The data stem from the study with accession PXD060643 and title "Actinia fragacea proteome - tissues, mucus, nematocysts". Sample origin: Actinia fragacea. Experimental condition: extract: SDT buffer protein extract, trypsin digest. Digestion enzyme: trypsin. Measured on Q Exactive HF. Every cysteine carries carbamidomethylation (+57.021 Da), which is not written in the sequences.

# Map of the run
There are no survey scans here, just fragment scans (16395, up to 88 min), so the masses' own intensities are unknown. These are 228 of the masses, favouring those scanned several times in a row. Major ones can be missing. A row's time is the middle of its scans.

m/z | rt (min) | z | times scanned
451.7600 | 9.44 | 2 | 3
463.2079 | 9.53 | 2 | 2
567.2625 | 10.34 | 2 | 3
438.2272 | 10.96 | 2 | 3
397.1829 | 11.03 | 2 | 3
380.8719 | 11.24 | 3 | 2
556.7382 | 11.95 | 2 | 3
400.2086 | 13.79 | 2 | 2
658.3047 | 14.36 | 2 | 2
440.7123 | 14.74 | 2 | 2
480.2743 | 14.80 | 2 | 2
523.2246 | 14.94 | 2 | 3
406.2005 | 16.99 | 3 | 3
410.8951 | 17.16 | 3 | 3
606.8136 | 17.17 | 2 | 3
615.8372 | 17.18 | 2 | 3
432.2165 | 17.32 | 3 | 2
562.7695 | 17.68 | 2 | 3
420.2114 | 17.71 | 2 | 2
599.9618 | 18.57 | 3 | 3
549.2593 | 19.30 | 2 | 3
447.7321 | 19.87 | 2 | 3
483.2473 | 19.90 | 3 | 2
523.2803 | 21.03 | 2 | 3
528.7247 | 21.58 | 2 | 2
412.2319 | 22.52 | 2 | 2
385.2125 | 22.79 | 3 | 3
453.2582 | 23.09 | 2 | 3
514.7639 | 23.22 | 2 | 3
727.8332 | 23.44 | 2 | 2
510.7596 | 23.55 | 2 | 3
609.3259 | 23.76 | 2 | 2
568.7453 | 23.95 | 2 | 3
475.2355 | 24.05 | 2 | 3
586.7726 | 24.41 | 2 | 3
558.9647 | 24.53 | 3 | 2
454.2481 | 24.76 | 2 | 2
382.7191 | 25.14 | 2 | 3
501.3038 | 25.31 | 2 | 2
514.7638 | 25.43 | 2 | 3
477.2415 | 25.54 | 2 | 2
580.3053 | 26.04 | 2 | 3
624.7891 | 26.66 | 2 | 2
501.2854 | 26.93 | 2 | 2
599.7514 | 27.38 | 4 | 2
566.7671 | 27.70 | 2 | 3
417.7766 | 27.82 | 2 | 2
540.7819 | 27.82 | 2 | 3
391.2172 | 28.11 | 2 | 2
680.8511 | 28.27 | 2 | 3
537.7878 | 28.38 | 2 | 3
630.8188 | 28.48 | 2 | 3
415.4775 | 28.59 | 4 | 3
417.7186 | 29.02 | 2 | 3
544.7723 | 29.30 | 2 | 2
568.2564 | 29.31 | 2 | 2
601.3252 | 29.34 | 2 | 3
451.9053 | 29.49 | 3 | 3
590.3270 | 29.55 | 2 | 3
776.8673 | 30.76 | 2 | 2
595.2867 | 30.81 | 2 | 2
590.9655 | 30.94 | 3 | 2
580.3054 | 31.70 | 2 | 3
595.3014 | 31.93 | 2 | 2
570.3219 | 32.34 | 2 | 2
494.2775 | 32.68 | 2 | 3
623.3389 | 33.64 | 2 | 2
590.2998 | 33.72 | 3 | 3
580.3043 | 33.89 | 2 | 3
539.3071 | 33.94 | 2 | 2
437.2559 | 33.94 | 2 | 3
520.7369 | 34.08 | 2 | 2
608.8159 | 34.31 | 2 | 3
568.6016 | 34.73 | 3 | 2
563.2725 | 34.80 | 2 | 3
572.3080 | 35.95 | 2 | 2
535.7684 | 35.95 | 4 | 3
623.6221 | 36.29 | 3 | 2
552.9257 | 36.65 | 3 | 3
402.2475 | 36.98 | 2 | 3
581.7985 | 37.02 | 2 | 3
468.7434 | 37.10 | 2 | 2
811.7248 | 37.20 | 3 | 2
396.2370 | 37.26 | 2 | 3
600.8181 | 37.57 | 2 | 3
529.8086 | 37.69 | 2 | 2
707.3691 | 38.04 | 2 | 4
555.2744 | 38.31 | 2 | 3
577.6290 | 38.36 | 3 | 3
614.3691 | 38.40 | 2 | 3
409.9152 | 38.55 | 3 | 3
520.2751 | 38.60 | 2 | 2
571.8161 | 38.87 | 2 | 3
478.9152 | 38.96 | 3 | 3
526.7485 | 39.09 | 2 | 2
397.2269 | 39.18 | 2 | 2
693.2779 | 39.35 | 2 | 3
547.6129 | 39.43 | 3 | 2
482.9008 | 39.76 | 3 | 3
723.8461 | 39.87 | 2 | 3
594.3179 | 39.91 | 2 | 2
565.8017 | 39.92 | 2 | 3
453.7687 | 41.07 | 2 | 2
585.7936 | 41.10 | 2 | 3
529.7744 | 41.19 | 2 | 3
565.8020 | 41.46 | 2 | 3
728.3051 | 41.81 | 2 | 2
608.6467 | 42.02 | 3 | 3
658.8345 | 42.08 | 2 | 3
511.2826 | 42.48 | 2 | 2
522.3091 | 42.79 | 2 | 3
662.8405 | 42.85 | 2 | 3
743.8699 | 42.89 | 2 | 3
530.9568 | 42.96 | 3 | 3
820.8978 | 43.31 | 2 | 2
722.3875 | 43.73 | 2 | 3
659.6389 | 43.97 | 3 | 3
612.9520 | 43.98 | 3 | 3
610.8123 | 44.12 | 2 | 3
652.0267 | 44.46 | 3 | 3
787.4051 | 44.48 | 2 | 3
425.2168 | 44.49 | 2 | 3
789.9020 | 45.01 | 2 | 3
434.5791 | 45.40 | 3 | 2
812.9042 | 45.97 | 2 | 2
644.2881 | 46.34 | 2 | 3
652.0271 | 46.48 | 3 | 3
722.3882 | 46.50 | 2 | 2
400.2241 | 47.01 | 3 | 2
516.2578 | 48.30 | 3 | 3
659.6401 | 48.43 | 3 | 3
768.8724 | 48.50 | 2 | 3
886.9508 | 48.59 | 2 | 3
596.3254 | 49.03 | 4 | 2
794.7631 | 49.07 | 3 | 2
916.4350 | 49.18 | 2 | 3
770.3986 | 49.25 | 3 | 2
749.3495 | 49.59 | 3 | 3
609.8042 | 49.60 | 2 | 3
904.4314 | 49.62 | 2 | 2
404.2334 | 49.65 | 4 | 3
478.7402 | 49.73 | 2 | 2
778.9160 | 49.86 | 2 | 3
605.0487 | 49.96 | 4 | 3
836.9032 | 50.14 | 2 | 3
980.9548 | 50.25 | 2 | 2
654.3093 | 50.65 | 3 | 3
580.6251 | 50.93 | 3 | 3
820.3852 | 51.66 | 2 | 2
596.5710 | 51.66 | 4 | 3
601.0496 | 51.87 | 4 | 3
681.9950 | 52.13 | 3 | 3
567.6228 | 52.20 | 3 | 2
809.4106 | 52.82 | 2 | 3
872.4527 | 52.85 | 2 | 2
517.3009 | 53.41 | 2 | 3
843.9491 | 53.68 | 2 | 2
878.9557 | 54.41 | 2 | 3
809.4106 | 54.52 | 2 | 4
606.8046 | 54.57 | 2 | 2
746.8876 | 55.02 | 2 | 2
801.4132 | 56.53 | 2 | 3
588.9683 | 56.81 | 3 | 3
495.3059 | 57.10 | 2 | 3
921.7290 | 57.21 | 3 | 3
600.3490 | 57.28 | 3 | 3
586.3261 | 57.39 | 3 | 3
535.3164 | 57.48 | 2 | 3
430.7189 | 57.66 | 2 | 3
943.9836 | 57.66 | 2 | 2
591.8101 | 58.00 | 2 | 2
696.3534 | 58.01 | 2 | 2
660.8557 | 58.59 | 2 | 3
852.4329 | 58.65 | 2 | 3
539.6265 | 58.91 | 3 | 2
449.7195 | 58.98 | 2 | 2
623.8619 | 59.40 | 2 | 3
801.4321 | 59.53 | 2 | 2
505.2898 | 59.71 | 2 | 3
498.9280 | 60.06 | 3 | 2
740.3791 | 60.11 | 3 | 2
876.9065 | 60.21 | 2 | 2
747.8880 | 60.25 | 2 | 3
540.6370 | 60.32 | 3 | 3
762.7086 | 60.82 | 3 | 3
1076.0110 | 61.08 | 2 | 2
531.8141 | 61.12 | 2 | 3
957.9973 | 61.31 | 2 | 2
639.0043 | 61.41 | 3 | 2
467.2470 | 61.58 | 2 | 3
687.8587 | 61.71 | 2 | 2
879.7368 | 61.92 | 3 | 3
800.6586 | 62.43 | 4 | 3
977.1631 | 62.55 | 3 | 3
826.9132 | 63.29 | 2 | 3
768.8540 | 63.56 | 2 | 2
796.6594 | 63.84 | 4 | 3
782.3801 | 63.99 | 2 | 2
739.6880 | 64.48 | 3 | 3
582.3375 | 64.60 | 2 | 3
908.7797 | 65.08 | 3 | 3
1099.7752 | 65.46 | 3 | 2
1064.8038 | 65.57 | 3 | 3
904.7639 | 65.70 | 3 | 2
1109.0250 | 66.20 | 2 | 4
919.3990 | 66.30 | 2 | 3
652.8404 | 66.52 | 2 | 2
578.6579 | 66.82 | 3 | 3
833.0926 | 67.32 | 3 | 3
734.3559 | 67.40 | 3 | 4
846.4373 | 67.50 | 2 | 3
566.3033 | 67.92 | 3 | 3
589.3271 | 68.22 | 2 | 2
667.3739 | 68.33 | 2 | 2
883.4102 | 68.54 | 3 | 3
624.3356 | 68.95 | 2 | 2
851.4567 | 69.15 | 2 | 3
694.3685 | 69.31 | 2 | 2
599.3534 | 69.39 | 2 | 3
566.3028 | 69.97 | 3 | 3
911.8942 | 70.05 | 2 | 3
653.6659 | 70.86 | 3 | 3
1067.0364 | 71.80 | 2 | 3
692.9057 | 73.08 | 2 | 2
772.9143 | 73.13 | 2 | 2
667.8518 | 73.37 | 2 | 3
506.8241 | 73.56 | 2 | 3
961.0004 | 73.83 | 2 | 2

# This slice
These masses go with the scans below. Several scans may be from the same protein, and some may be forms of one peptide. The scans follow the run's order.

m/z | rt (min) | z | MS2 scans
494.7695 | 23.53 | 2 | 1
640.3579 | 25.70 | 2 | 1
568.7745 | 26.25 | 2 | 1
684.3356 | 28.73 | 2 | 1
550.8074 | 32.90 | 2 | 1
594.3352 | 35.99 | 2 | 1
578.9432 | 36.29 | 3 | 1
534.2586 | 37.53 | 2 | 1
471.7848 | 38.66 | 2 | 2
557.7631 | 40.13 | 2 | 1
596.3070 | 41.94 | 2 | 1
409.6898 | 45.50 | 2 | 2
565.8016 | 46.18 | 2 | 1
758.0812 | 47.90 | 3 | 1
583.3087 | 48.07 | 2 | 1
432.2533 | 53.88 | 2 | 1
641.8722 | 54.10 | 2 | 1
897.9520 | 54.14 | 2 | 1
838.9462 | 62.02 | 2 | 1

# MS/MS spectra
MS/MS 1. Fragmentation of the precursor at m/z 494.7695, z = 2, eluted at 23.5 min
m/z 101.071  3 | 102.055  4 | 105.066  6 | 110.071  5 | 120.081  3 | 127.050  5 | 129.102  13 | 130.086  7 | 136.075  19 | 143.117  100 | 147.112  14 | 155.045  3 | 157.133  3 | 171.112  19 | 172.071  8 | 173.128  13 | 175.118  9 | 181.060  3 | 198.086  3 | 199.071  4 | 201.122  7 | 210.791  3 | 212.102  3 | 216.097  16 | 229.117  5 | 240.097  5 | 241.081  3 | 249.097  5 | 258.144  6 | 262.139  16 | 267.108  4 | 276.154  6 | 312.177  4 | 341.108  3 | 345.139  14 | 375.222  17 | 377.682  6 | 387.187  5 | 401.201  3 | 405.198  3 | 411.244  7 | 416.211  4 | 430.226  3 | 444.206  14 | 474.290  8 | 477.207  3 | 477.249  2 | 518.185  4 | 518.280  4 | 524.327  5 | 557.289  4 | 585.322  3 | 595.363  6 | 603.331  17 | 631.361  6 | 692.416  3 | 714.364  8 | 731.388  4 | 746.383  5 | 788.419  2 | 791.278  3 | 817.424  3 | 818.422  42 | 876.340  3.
Peak labels:
m/z 147.11: y1
m/z 262.14: y2
m/z 375.22: y3
m/z 474.29: y4
m/z 603.33: y5
m/z 731.39: y6
m/z 818.42: y7
m/z 171.11: b2
m/z 258.14: b3
m/z 129.10: y1-H2O
m/z 130.09: y1-NH3
m/z 585.32: y5-H2O
m/z 714.36: y6-NH3
m/z 401.20: y7-NH3++
m/z 143.12: a2
m/z 173.13: int(IS-CO)
m/z 198.09: int(SQ-H2O)
m/z 201.12: int(IS)
m/z 216.10: int(SQ)
m/z 229.12: int(EV)
m/z 345.14: int(SQE)
m/z 444.21: int(SQEV)
m/z 101.07: imm. Q
m/z 102.06: imm. E
Shortlist: {"GISQEVIDK": 0.98}
Protein: Phosphotriesterase-related protein-like (LOC116288814, A0A6P8H7Q8, Actinia tenebrosa)

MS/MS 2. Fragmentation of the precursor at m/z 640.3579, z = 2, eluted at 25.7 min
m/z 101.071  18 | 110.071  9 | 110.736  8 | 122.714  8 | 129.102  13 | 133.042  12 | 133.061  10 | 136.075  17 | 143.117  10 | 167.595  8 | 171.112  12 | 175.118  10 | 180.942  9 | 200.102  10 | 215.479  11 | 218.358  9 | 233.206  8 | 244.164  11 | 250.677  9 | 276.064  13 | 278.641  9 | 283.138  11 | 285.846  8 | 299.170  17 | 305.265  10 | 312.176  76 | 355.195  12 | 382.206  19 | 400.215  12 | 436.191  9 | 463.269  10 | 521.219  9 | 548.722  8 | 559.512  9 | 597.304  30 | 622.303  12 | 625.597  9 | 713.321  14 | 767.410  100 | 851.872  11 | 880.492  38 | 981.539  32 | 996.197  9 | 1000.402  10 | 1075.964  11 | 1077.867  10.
Peak labels:
m/z 175.12: y1
m/z 312.18: y2
m/z 597.30: y5
m/z 767.41: y7
m/z 880.49: y8
m/z 981.54: y9
m/z 171.11: b2
m/z 299.17: b3
m/z 400.22: b4
m/z 382.21: b4-H2O
m/z 143.12: a2
m/z 200.10: int(AQ)
m/z 101.07: imm. Q
m/z 110.07: imm. H
Shortlist: {"VAQTIGIAVDHR": 0.99}
Protein: 60S ribosomal protein L13 (LOC116297837, A0A6P8I3C7, Actinia tenebrosa)

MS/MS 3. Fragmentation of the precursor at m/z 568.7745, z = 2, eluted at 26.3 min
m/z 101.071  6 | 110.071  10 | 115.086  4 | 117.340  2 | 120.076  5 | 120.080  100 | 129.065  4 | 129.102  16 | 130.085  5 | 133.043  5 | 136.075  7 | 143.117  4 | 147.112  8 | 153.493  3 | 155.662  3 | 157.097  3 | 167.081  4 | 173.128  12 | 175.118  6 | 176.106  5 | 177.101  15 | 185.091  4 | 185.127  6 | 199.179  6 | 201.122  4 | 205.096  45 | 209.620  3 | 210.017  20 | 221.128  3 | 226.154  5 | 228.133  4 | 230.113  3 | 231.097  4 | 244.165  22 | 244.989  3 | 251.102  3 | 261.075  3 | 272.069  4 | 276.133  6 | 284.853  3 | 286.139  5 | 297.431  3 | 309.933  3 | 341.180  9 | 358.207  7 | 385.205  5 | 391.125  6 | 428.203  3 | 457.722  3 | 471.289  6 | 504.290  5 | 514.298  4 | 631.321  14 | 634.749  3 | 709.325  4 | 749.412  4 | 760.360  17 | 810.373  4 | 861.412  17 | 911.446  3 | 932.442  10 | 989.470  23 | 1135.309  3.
Peak labels:
m/z 147.11: y1
m/z 244.17: y2
m/z 358.21: y3
m/z 471.29: y4
m/z 631.32: y5
m/z 760.36: y6
m/z 861.41: y7
m/z 932.44: y8
m/z 989.47: y9
m/z 205.10: b2
m/z 276.13: b3
m/z 129.10: y1-H2O
m/z 130.09: y1-NH3
m/z 226.15: y2-H2O
m/z 341.18: y3-NH3
m/z 457.72: y8-H2O++
m/z 177.10: a2
m/z 101.07: int(GA-CO)
m/z 129.07: int(GA)
m/z 228.13: int(LN)
m/z 230.11: int(GAT)
m/z 231.10: int(TE)
m/z 391.13: int(TEC)
m/z 120.08: imm. F
m/z 133.04: imm. C(cam)
Shortlist: {"FGATECLNPK": 0.99}
Protein: S-(hydroxymethyl)glutathione dehydrogenase (LOC116288230, A0A6P8HDZ0, Actinia tenebrosa)

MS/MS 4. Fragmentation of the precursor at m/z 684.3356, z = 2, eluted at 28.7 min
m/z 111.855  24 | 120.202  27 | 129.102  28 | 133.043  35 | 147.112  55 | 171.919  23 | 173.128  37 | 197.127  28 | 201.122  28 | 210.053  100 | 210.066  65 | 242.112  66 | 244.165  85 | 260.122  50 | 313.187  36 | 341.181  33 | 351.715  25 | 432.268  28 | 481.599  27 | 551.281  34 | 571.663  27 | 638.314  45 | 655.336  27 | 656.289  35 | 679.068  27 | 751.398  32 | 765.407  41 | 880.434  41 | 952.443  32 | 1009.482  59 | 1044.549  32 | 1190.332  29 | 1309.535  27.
Peak labels:
m/z 147.11: y1
m/z 551.28: y5
m/z 638.31: y6
m/z 751.40: y7
m/z 880.43: y8
m/z 1009.48: y9
m/z 260.12: b3
m/z 129.10: y1-H2O
m/z 1044.55: y10-CH4SO
m/z 242.11: b3-H2O
m/z 341.18: b4-H2O
Shortlist: {"SATVEELSGTM(ox)VK": 0.90}
Protein: Phosphotriesterase-related protein-like (LOC116288814, A0A6P8H7Q8, Actinia tenebrosa)

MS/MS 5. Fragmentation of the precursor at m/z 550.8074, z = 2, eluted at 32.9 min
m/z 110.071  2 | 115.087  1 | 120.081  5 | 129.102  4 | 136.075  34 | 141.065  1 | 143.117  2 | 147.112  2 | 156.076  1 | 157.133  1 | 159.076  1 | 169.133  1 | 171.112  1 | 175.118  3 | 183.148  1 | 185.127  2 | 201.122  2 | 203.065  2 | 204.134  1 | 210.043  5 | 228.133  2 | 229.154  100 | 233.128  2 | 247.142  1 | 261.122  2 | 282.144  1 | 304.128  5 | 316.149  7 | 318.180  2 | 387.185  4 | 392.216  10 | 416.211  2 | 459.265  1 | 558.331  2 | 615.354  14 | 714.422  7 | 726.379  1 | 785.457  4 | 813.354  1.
Peak labels:
m/z 175.12: y1
m/z 459.27: y4
m/z 558.33: y5
m/z 615.35: y6
m/z 714.42: y7
m/z 785.46: y8
m/z 203.07: b2
m/z 316.15: b3
m/z 387.19: b4
Shortlist: {"SDLAVGVAVNR": 0.99}
Protein: FERM domain-containing protein 8 (LOC116297022, A0A6P8I7H7, Actinia tenebrosa)

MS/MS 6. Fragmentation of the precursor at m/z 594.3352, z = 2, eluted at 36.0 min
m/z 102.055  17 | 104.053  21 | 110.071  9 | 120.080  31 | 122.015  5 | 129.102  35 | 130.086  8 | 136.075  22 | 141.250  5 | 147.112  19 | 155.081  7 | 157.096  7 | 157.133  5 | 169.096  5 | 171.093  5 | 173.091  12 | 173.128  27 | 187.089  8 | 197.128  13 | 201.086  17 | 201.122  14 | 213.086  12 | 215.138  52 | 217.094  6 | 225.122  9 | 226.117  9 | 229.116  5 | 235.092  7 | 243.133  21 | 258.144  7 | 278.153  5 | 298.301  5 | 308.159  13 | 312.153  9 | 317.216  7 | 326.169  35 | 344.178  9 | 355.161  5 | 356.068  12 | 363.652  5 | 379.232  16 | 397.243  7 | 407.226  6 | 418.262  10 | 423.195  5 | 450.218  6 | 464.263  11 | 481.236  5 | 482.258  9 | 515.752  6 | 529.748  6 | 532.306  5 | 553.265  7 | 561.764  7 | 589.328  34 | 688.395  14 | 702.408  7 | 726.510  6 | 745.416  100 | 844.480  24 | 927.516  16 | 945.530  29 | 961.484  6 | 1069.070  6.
Peak labels:
m/z 147.11: y1
m/z 317.22: y3
m/z 418.26: y4
m/z 532.31: y5
m/z 589.33: y6
m/z 688.40: y7
m/z 745.42: y8
m/z 844.48: y9
m/z 945.53: y10
m/z 243.13: b2
m/z 344.18: b3
m/z 129.10: y1-H2O
m/z 130.09: y1-NH3
m/z 927.52: y10-H2O
m/z 464.26: y10-H2O++
m/z 225.12: b2-H2O
m/z 326.17: b3-H2O
m/z 482.26: b5-H2O
m/z 102.06: a1
m/z 215.14: a2
m/z 157.10: int(VG)
m/z 173.13: int(TV-CO)
m/z 201.12: int(TV)
m/z 258.14: int(TVG)
Shortlist: {"ELTVGVGNTGIK": 0.99}
Protein: Phosphotriesterase-related protein-like (LOC116288814, A0A6P8H7Q8, Actinia tenebrosa)

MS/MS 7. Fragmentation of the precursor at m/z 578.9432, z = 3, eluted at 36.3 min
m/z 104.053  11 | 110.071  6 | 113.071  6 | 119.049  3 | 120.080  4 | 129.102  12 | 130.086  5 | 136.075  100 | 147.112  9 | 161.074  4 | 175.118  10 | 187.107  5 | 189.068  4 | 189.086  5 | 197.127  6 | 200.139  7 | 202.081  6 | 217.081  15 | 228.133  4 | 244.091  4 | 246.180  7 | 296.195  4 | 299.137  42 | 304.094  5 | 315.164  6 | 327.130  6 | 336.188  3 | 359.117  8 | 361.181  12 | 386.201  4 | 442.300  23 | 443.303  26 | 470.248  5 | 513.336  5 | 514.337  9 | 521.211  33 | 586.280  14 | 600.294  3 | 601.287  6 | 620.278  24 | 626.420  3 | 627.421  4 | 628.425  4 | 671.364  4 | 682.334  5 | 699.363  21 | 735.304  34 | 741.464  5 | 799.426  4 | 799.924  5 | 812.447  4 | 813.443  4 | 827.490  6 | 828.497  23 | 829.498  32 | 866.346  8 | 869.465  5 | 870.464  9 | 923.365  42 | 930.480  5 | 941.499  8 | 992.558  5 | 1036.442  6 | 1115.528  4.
Peak labels:
m/z 175.12: y1
m/z 361.18: y3
m/z 521.21: y4
m/z 620.28: y5
m/z 735.30: y6
m/z 866.35: y7
m/z 923.37: y8
m/z 1036.44: y9
m/z 586.28: b5
m/z 699.36: b6
m/z 812.45: b7
m/z 869.47: b8
m/z 1115.53: b10
m/z 682.33: b6-NH3
m/z 671.36: a6
m/z 304.09: int(GMD)
m/z 359.12: int(DNE)
m/z 104.05: imm. M
m/z 813.44: b7 isotope
Shortlist: {"VKDNEIIGMDVCGER": 0.99}
Protein: Uncharacterized protein LOC116296656 (LOC116296656, A0A6P8I6C6, Actinia tenebrosa)

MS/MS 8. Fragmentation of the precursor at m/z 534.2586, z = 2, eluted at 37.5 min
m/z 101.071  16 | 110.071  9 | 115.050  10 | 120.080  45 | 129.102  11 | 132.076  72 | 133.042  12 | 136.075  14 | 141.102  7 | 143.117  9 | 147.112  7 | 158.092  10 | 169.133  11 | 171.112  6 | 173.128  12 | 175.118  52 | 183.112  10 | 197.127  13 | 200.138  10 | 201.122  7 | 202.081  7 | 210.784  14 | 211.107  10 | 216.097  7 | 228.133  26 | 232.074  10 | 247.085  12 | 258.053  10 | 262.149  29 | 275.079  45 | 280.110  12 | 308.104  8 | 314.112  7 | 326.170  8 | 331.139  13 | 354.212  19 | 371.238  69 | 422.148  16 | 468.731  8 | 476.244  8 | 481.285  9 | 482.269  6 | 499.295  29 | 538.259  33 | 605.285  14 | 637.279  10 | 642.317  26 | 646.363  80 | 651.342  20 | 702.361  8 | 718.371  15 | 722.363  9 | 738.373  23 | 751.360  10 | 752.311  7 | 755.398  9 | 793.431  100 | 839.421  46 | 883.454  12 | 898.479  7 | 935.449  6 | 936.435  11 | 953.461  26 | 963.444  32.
Peak labels:
m/z 175.12: y1
m/z 371.24: y3
m/z 499.30: y4
m/z 646.36: y5
m/z 793.43: y6
m/z 953.46: y7
m/z 275.08: b2
m/z 422.15: b3
m/z 158.09: y1-NH3
m/z 354.21: y3-NH3
m/z 481.29: y4-H2O
m/z 482.27: y4-NH3
m/z 936.44: y7-NH3
m/z 258.05: b2-NH3
m/z 247.09: a2
m/z 169.13: int(PV-CO)
m/z 197.13: int(PV)
m/z 280.11: int(CF-CO)
m/z 308.10: int(CF)
m/z 101.07: imm. Q
m/z 120.08: imm. F
m/z 133.04: imm. C(cam)
Shortlist: {"NCFFQPVR": 0.99}
Protein: Phosphotriesterase-related protein-like (LOC116288814, A0A6P8H7Q8, Actinia tenebrosa)

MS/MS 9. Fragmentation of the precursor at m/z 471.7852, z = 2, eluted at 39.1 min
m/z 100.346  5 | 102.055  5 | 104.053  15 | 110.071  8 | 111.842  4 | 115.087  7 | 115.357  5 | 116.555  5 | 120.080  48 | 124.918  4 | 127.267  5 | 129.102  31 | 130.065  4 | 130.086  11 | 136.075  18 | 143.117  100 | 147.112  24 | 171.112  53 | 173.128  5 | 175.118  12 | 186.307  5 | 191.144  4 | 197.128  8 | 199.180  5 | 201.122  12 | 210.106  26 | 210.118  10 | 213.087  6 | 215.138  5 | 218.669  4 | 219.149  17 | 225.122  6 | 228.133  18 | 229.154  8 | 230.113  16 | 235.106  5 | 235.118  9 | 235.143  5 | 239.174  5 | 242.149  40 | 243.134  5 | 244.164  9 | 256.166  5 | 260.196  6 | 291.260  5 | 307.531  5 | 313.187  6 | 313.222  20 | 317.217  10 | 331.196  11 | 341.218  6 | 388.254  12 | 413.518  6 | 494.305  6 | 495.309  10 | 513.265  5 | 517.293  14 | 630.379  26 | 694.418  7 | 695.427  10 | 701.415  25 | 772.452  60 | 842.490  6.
Peak labels:
m/z 147.11: y1
m/z 260.20: y2
m/z 317.22: y3
m/z 388.25: y4
m/z 517.29: y5
m/z 630.38: y6
m/z 701.42: y7
m/z 772.45: y8
m/z 171.11: b2
m/z 242.15: b3
m/z 313.19: b4
m/z 129.10: y1-H2O
m/z 130.09: y1-NH3
m/z 143.12: a2
m/z 215.14: int(IE-CO)
m/z 225.12: int(IE-H2O)
m/z 243.13: int(IE)
m/z 256.17: int(IAA)
m/z 102.06: imm. E
Shortlist: {"GIAAIEAGLK": 0.99}
Protein: Arginine kinase-like (LOC116308988, A0A6P8J6I9, Actinia tenebrosa)

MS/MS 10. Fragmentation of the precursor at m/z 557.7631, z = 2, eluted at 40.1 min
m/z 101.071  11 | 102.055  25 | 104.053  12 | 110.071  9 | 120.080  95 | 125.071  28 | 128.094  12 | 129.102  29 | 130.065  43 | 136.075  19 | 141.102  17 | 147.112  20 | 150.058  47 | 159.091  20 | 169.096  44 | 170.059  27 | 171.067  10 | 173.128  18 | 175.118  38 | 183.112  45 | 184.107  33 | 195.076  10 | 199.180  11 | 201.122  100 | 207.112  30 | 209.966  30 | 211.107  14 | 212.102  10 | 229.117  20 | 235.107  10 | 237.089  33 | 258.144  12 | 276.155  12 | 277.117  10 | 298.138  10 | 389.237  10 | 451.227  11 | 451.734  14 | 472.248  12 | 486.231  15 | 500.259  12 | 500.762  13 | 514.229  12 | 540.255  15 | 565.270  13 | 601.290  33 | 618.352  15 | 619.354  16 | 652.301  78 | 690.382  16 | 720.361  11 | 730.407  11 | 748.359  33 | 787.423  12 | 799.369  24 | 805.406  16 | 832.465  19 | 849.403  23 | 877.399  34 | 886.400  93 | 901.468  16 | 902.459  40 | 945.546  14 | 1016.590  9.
Peak labels:
m/z 175.12: y1
m/z 451.23: y3
m/z 565.27: y4
m/z 652.30: y5
m/z 799.37: y6
m/z 886.40: y7
m/z 229.12: b2
m/z 211.11: b2-H2O
m/z 298.14: b3-H2O
m/z 102.06: a1
m/z 201.12: a2
m/z 120.08: imm. F
Shortlist: {"EVSFSNFER": 0.99}
Protein: Uncharacterized protein LOC116301275 (LOC116301275, A0A6P8IHZ5, Actinia tenebrosa)

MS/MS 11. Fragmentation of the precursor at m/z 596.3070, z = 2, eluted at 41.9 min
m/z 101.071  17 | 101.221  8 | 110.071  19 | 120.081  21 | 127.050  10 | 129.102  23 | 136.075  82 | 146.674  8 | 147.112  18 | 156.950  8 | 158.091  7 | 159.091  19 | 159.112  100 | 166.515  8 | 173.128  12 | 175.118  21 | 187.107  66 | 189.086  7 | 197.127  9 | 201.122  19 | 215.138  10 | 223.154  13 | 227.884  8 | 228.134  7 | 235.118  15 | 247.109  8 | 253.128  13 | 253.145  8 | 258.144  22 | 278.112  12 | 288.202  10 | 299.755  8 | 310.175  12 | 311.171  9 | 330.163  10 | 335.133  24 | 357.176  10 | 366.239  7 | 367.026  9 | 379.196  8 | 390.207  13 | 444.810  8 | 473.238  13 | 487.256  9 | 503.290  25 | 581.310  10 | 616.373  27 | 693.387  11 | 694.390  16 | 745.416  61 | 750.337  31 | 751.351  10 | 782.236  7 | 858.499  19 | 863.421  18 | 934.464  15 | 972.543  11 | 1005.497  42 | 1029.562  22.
Peak labels:
m/z 147.11: y1
m/z 310.18: y2
m/z 473.24: y3
m/z 750.34: y5
m/z 863.42: y6
m/z 934.46: y7
m/z 1005.50: y8
m/z 187.11: b2
m/z 258.14: b3
m/z 129.10: y1-H2O
m/z 311.17: b4-H2O
m/z 159.11: a2
m/z 136.08: imm. Y
Shortlist: {"SVAAIYNYYK": 0.99}
Protein: Transaldolase (LOC116300238, A0A6P8IA19, Actinia tenebrosa)

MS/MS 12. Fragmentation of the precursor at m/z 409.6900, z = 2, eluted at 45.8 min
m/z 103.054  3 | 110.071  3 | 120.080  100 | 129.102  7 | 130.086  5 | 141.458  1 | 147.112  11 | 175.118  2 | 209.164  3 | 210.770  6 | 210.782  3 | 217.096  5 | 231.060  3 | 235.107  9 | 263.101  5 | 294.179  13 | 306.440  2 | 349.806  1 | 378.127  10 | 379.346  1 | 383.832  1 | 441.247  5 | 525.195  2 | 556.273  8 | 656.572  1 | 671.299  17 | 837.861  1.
Peak labels:
m/z 263.10: y2
m/z 378.13: y3
m/z 441.25: b4
m/z 556.27: b5
Shortlist: {"LVNNDM(ox)P": 0.85}
Protein: Uncharacterized protein LOC116299945 isoform X1 (LOC116299945, A0A6P8I8Y7, Actinia tenebrosa)

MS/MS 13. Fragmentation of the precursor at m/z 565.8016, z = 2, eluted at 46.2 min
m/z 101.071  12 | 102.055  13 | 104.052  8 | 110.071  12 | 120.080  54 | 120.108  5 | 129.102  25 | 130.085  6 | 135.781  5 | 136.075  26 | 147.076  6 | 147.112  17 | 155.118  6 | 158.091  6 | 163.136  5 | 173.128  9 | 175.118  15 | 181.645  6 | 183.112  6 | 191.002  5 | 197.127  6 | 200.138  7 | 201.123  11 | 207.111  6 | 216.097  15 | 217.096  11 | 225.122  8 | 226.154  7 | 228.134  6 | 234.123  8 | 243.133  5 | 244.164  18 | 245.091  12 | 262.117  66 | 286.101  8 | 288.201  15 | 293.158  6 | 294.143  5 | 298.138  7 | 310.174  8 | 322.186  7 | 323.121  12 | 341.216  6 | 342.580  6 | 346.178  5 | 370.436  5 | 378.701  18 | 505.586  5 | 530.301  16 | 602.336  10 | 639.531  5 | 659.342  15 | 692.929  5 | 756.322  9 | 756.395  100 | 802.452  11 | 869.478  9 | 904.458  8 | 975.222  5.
Peak labels:
m/z 175.12: y1
m/z 346.18: y3
m/z 530.30: y5
m/z 659.34: y6
m/z 756.40: y7
m/z 378.70: y7++
m/z 869.48: y8
m/z 262.12: b2
m/z 158.09: y1-NH3
m/z 245.09: b2-NH3
m/z 234.12: a2
m/z 200.14: int(NL-CO)
m/z 228.13: int(NL)
m/z 298.14: int(PEA)
m/z 102.06: imm. E
m/z 120.08: imm. F
Shortlist: {"FNLPEAINGR": 0.99}
Protein: Uncharacterized protein LOC116301275 (LOC116301275, A0A6P8IHZ5, Actinia tenebrosa)

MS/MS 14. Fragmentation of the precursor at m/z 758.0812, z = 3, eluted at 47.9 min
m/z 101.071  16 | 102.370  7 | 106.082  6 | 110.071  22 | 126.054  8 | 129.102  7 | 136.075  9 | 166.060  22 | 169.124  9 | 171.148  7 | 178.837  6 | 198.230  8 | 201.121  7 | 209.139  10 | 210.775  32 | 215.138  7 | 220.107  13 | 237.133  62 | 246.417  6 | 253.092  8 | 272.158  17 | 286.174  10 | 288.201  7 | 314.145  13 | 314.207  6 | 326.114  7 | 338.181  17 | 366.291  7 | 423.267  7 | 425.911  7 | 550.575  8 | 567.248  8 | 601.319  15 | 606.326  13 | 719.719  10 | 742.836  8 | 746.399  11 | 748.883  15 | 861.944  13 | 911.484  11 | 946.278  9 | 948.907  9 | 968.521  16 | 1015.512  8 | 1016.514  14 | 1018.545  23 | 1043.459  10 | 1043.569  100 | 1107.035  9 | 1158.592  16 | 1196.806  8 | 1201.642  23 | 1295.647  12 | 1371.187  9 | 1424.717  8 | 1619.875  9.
Peak labels:
m/z 288.20: y2
m/z 746.40: y6
m/z 1043.57: y9
m/z 1158.59: y10
m/z 1295.65: y11
m/z 861.94: y15++
m/z 911.48: y16++
m/z 1018.55: y18++
m/z 237.13: b2
m/z 338.18: b3
m/z 606.33: b11-H2O++
m/z 209.14: a2
m/z 201.12: int(IS)
m/z 215.14: int(TI)
m/z 253.09: int(HD)
m/z 314.21: int(TIV)
m/z 101.07: imm. Q
m/z 110.07: imm. H
Shortlist: {"VHTIVISVQHDPSITVEELR": 0.90}
Protein: S-adenosylmethionine synthase (LOC116303936, A0A6P8IT70, Actinia tenebrosa)

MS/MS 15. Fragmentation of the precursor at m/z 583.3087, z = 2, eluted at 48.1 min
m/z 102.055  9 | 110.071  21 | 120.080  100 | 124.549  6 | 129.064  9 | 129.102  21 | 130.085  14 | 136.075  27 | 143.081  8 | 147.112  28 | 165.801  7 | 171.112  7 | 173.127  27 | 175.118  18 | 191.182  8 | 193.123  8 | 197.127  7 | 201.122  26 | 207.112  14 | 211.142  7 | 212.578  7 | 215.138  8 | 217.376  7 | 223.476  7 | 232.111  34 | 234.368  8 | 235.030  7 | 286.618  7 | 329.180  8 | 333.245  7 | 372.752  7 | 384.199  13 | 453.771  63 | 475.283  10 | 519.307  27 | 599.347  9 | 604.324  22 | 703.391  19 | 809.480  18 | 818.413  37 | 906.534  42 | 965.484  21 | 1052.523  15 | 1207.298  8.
Peak labels:
m/z 147.11: y1
m/z 475.28: y5
m/z 604.32: y6
m/z 703.39: y7
m/z 818.41: y8
m/z 965.48: y9
m/z 1052.52: y10
m/z 201.12: b2
m/z 129.10: y1-H2O
m/z 130.09: y1-NH3
m/z 173.13: a2
m/z 329.18: int(GSIA)
m/z 102.06: imm. E
m/z 120.08: imm. F
Shortlist: {"LSFDVEGSIAK": 0.99}
Protein: Transaldolase (LOC116300238, A0A6P8IA19, Actinia tenebrosa)

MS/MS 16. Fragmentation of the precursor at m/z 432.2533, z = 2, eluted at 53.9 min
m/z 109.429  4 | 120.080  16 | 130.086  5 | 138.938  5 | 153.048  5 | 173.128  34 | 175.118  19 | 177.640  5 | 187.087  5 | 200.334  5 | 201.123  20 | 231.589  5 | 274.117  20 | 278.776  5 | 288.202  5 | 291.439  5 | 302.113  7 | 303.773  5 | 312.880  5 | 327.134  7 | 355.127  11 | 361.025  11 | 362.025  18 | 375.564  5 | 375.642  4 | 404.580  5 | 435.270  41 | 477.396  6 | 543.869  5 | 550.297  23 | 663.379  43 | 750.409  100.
Peak labels:
m/z 175.12: y1
m/z 288.20: y2
m/z 435.27: y3
m/z 550.30: y4
m/z 663.38: y5
m/z 750.41: y6
m/z 201.12: b2
m/z 173.13: a2
m/z 120.08: imm. F
Shortlist: {"ISLDFIR": 0.99}
Protein: COMM domain-containing protein 2-like (LOC116307345, A0A6P8J678, Actinia tenebrosa)

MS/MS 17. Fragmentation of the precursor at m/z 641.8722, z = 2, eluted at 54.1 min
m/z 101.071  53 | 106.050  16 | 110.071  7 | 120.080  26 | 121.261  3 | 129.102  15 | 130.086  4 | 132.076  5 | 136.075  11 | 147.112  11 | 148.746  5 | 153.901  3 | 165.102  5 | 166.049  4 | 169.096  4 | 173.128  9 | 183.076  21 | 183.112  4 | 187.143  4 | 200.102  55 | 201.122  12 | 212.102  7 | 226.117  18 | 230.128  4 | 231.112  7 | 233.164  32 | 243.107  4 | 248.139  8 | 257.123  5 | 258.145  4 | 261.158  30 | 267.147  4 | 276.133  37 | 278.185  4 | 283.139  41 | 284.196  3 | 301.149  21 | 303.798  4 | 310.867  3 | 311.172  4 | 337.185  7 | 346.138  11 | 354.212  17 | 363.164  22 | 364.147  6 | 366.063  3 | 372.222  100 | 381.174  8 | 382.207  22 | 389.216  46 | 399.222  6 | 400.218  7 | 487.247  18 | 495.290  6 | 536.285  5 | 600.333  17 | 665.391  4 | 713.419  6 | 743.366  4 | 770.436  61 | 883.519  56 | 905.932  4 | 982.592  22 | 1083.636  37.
Peak labels:
m/z 147.11: y1
m/z 372.22: y3
m/z 487.25: y4
m/z 600.33: y5
m/z 713.42: y6
m/z 770.44: y7
m/z 883.52: y8
m/z 982.59: y9
m/z 1083.64: y10
m/z 200.10: b2
m/z 301.15: b3
m/z 400.22: b4
m/z 129.10: y1-H2O
m/z 130.09: y1-NH3
m/z 258.15: y2-NH3
m/z 354.21: y3-H2O
m/z 183.08: b2-NH3
m/z 283.14: b3-H2O
m/z 382.21: b4-H2O
m/z 495.29: b5-H2O
m/z 665.39: b7-H2O
m/z 173.13: int(TV-CO)
m/z 183.11: int(TV-H2O)
m/z 201.12: int(TV)
m/z 226.12: int(PQ)
m/z 284.20: int(LGL)
m/z 399.22: int(GLID)
m/z 101.07: imm. Q
Shortlist: {"AQTVLGLIDPQK": 0.99}
Protein: Phosphotriesterase-related protein-like (LOC116288814, A0A6P8H7Q8, Actinia tenebrosa)

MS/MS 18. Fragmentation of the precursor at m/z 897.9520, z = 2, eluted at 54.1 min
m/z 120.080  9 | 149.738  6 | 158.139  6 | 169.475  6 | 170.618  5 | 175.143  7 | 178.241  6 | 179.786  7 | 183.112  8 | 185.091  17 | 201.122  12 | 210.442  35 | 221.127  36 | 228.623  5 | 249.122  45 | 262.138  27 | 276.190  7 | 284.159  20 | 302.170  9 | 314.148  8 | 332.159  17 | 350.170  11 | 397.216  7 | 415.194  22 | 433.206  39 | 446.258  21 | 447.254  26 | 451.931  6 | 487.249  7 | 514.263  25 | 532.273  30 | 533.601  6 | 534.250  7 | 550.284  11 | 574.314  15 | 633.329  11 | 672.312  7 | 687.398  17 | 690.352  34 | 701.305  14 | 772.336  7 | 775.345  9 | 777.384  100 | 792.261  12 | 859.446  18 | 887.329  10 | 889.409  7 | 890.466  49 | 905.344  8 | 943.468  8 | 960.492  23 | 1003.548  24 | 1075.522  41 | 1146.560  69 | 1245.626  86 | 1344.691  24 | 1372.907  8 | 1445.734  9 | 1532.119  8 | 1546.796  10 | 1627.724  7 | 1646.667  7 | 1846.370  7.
Peak labels:
m/z 262.14: y2
m/z 446.26: y4
m/z 574.31: y5
m/z 687.40: y6
m/z 859.45: y8
m/z 960.49: y9
m/z 1075.52: y10
m/z 1146.56: y11
m/z 1245.63: y12
m/z 1344.69: y13
m/z 1445.73: y14
m/z 1546.80: y15
m/z 249.12: b2
m/z 350.17: b3
m/z 550.28: b5
m/z 943.47: y9-NH3
m/z 332.16: b3-H2O
m/z 433.21: b4-H2O
m/z 532.27: b5-H2O
m/z 221.13: a2
m/z 183.11: int(TV-H2O)
m/z 201.12: int(TV)
m/z 284.16: int(TTV-H2O)
m/z 302.17: int(TTV)
m/z 120.08: imm. F
Shortlist: {"TFTTVVADTGDIQAIDK": 0.90}
Protein: Transaldolase (LOC116300238, A0A6P8IA19, Actinia tenebrosa)

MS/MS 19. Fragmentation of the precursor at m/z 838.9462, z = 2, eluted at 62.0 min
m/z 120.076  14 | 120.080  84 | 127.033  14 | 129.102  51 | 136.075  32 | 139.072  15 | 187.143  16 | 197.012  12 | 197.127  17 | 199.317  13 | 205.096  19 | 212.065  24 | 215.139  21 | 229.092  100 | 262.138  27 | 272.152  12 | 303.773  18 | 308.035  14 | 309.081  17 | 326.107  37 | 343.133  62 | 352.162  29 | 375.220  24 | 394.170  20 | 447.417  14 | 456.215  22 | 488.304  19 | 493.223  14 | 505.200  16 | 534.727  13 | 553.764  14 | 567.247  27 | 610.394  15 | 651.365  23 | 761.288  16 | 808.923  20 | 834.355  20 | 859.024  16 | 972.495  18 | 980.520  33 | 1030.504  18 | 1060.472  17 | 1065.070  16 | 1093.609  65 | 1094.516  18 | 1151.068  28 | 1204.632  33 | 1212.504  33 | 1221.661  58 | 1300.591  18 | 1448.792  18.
Peak labels:
m/z 262.14: y2
m/z 375.22: y3
m/z 488.30: y4
m/z 651.37: y5
m/z 980.52: y8
m/z 1093.61: y9
m/z 1221.66: y10
m/z 1448.79: y12
m/z 229.09: b2
m/z 343.13: b3
m/z 456.22: b4
m/z 129.10: y1-H2O
m/z 1204.63: y10-NH3
m/z 212.07: b2-NH3
m/z 326.11: b3-NH3
m/z 567.25: b5-NH3
m/z 187.14: int(TL-CO)
m/z 197.13: int(TL-H2O)
m/z 215.14: int(TL)
m/z 493.22: int(DTLY)
m/z 136.08: imm. Y
Shortlist: {"NNNIQIDTLYIIDK": 0.99}
Protein: Uncharacterized protein LOC116299945 isoform X1 (LOC116299945, A0A6P8I8Y7, Actinia tenebrosa)

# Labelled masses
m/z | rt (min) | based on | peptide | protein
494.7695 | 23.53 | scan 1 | GISQEVIDK | Phosphotriesterase-related protein-like (A0A6P8H7Q8)
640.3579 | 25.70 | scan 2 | VAQTIGIAVDHR | 60S ribosomal protein L13 (A0A6P8I3C7)
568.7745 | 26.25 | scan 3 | FGATECLNPK | S-(hydroxymethyl)glutathione dehydrogenase (A0A6P8HDZ0)
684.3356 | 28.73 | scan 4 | SATVEELSGTM(ox)VK | Phosphotriesterase-related protein-like (A0A6P8H7Q8)
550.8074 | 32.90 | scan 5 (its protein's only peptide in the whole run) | SDLAVGVAVNR | FERM domain-containing protein 8 (A0A6P8I7H7) (rests on one peptide)
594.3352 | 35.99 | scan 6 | ELTVGVGNTGIK | Phosphotriesterase-related protein-like (A0A6P8H7Q8)
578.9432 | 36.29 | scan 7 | VKDNEIIGMDVCGER | Uncharacterized protein LOC116296656 (A0A6P8I6C6)
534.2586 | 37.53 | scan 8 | NCFFQPVR | Phosphotriesterase-related protein-like (A0A6P8H7Q8)
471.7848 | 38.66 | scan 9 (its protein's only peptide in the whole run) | GIAAIEAGLK | Arginine kinase-like (A0A6P8J6I9) (rests on one peptide)
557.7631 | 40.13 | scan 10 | EVSFSNFER | Uncharacterized protein LOC116301275 (A0A6P8IHZ5)
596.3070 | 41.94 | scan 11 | SVAAIYNYYK | Transaldolase (A0A6P8IA19)
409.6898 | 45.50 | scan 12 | LVNNDM(ox)P | Uncharacterized protein LOC116299945 isoform X1 (A0A6P8I8Y7)
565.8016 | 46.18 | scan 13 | FNLPEAINGR | Uncharacterized protein LOC116301275 (A0A6P8IHZ5)
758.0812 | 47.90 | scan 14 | VHTIVISVQHDPSITVEELR | S-adenosylmethionine synthase (A0A6P8IT70)
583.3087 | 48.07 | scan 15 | LSFDVEGSIAK | Transaldolase (A0A6P8IA19)
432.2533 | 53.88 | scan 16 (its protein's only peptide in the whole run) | ISLDFIR | COMM domain-containing protein 2-like (A0A6P8J678) (rests on one peptide)
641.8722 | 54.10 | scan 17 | AQTVLGLIDPQK | Phosphotriesterase-related protein-like (A0A6P8H7Q8)
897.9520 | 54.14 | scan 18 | TFTTVVADTGDIQAIDK | Transaldolase (A0A6P8IA19)
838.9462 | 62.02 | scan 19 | NNNIQIDTLYIIDK | Uncharacterized protein LOC116299945 isoform X1 (A0A6P8I8Y7)

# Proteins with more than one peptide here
- Scans 1, 4, 6, 8 and 17: 5 peptides of Phosphotriesterase-related protein-like (LOC116288814, A0A6P8H7Q8, Actinia tenebrosa). These scans cover residues 6-17, 33-40, 140-164 and 329-337 of its 350 residues.
- Scans 10 and 13: 2 peptides of Uncharacterized protein LOC116301275 (LOC116301275, A0A6P8IHZ5, Actinia tenebrosa). These scans cover residues 25-34 and 128-136 of its 374 residues.
- Scans 11, 15 and 18: 3 peptides of Transaldolase (LOC116300238, A0A6P8IA19, Actinia tenebrosa). These scans cover residues 10-26, 101-111 and 205-214 of its 322 residues.
- Scans 12 and 19: 2 peptides of Uncharacterized protein LOC116299945 isoform X1 (LOC116299945, A0A6P8I8Y7, Actinia tenebrosa). These scans cover residues 322-335 and 356-362 of its 362 residues.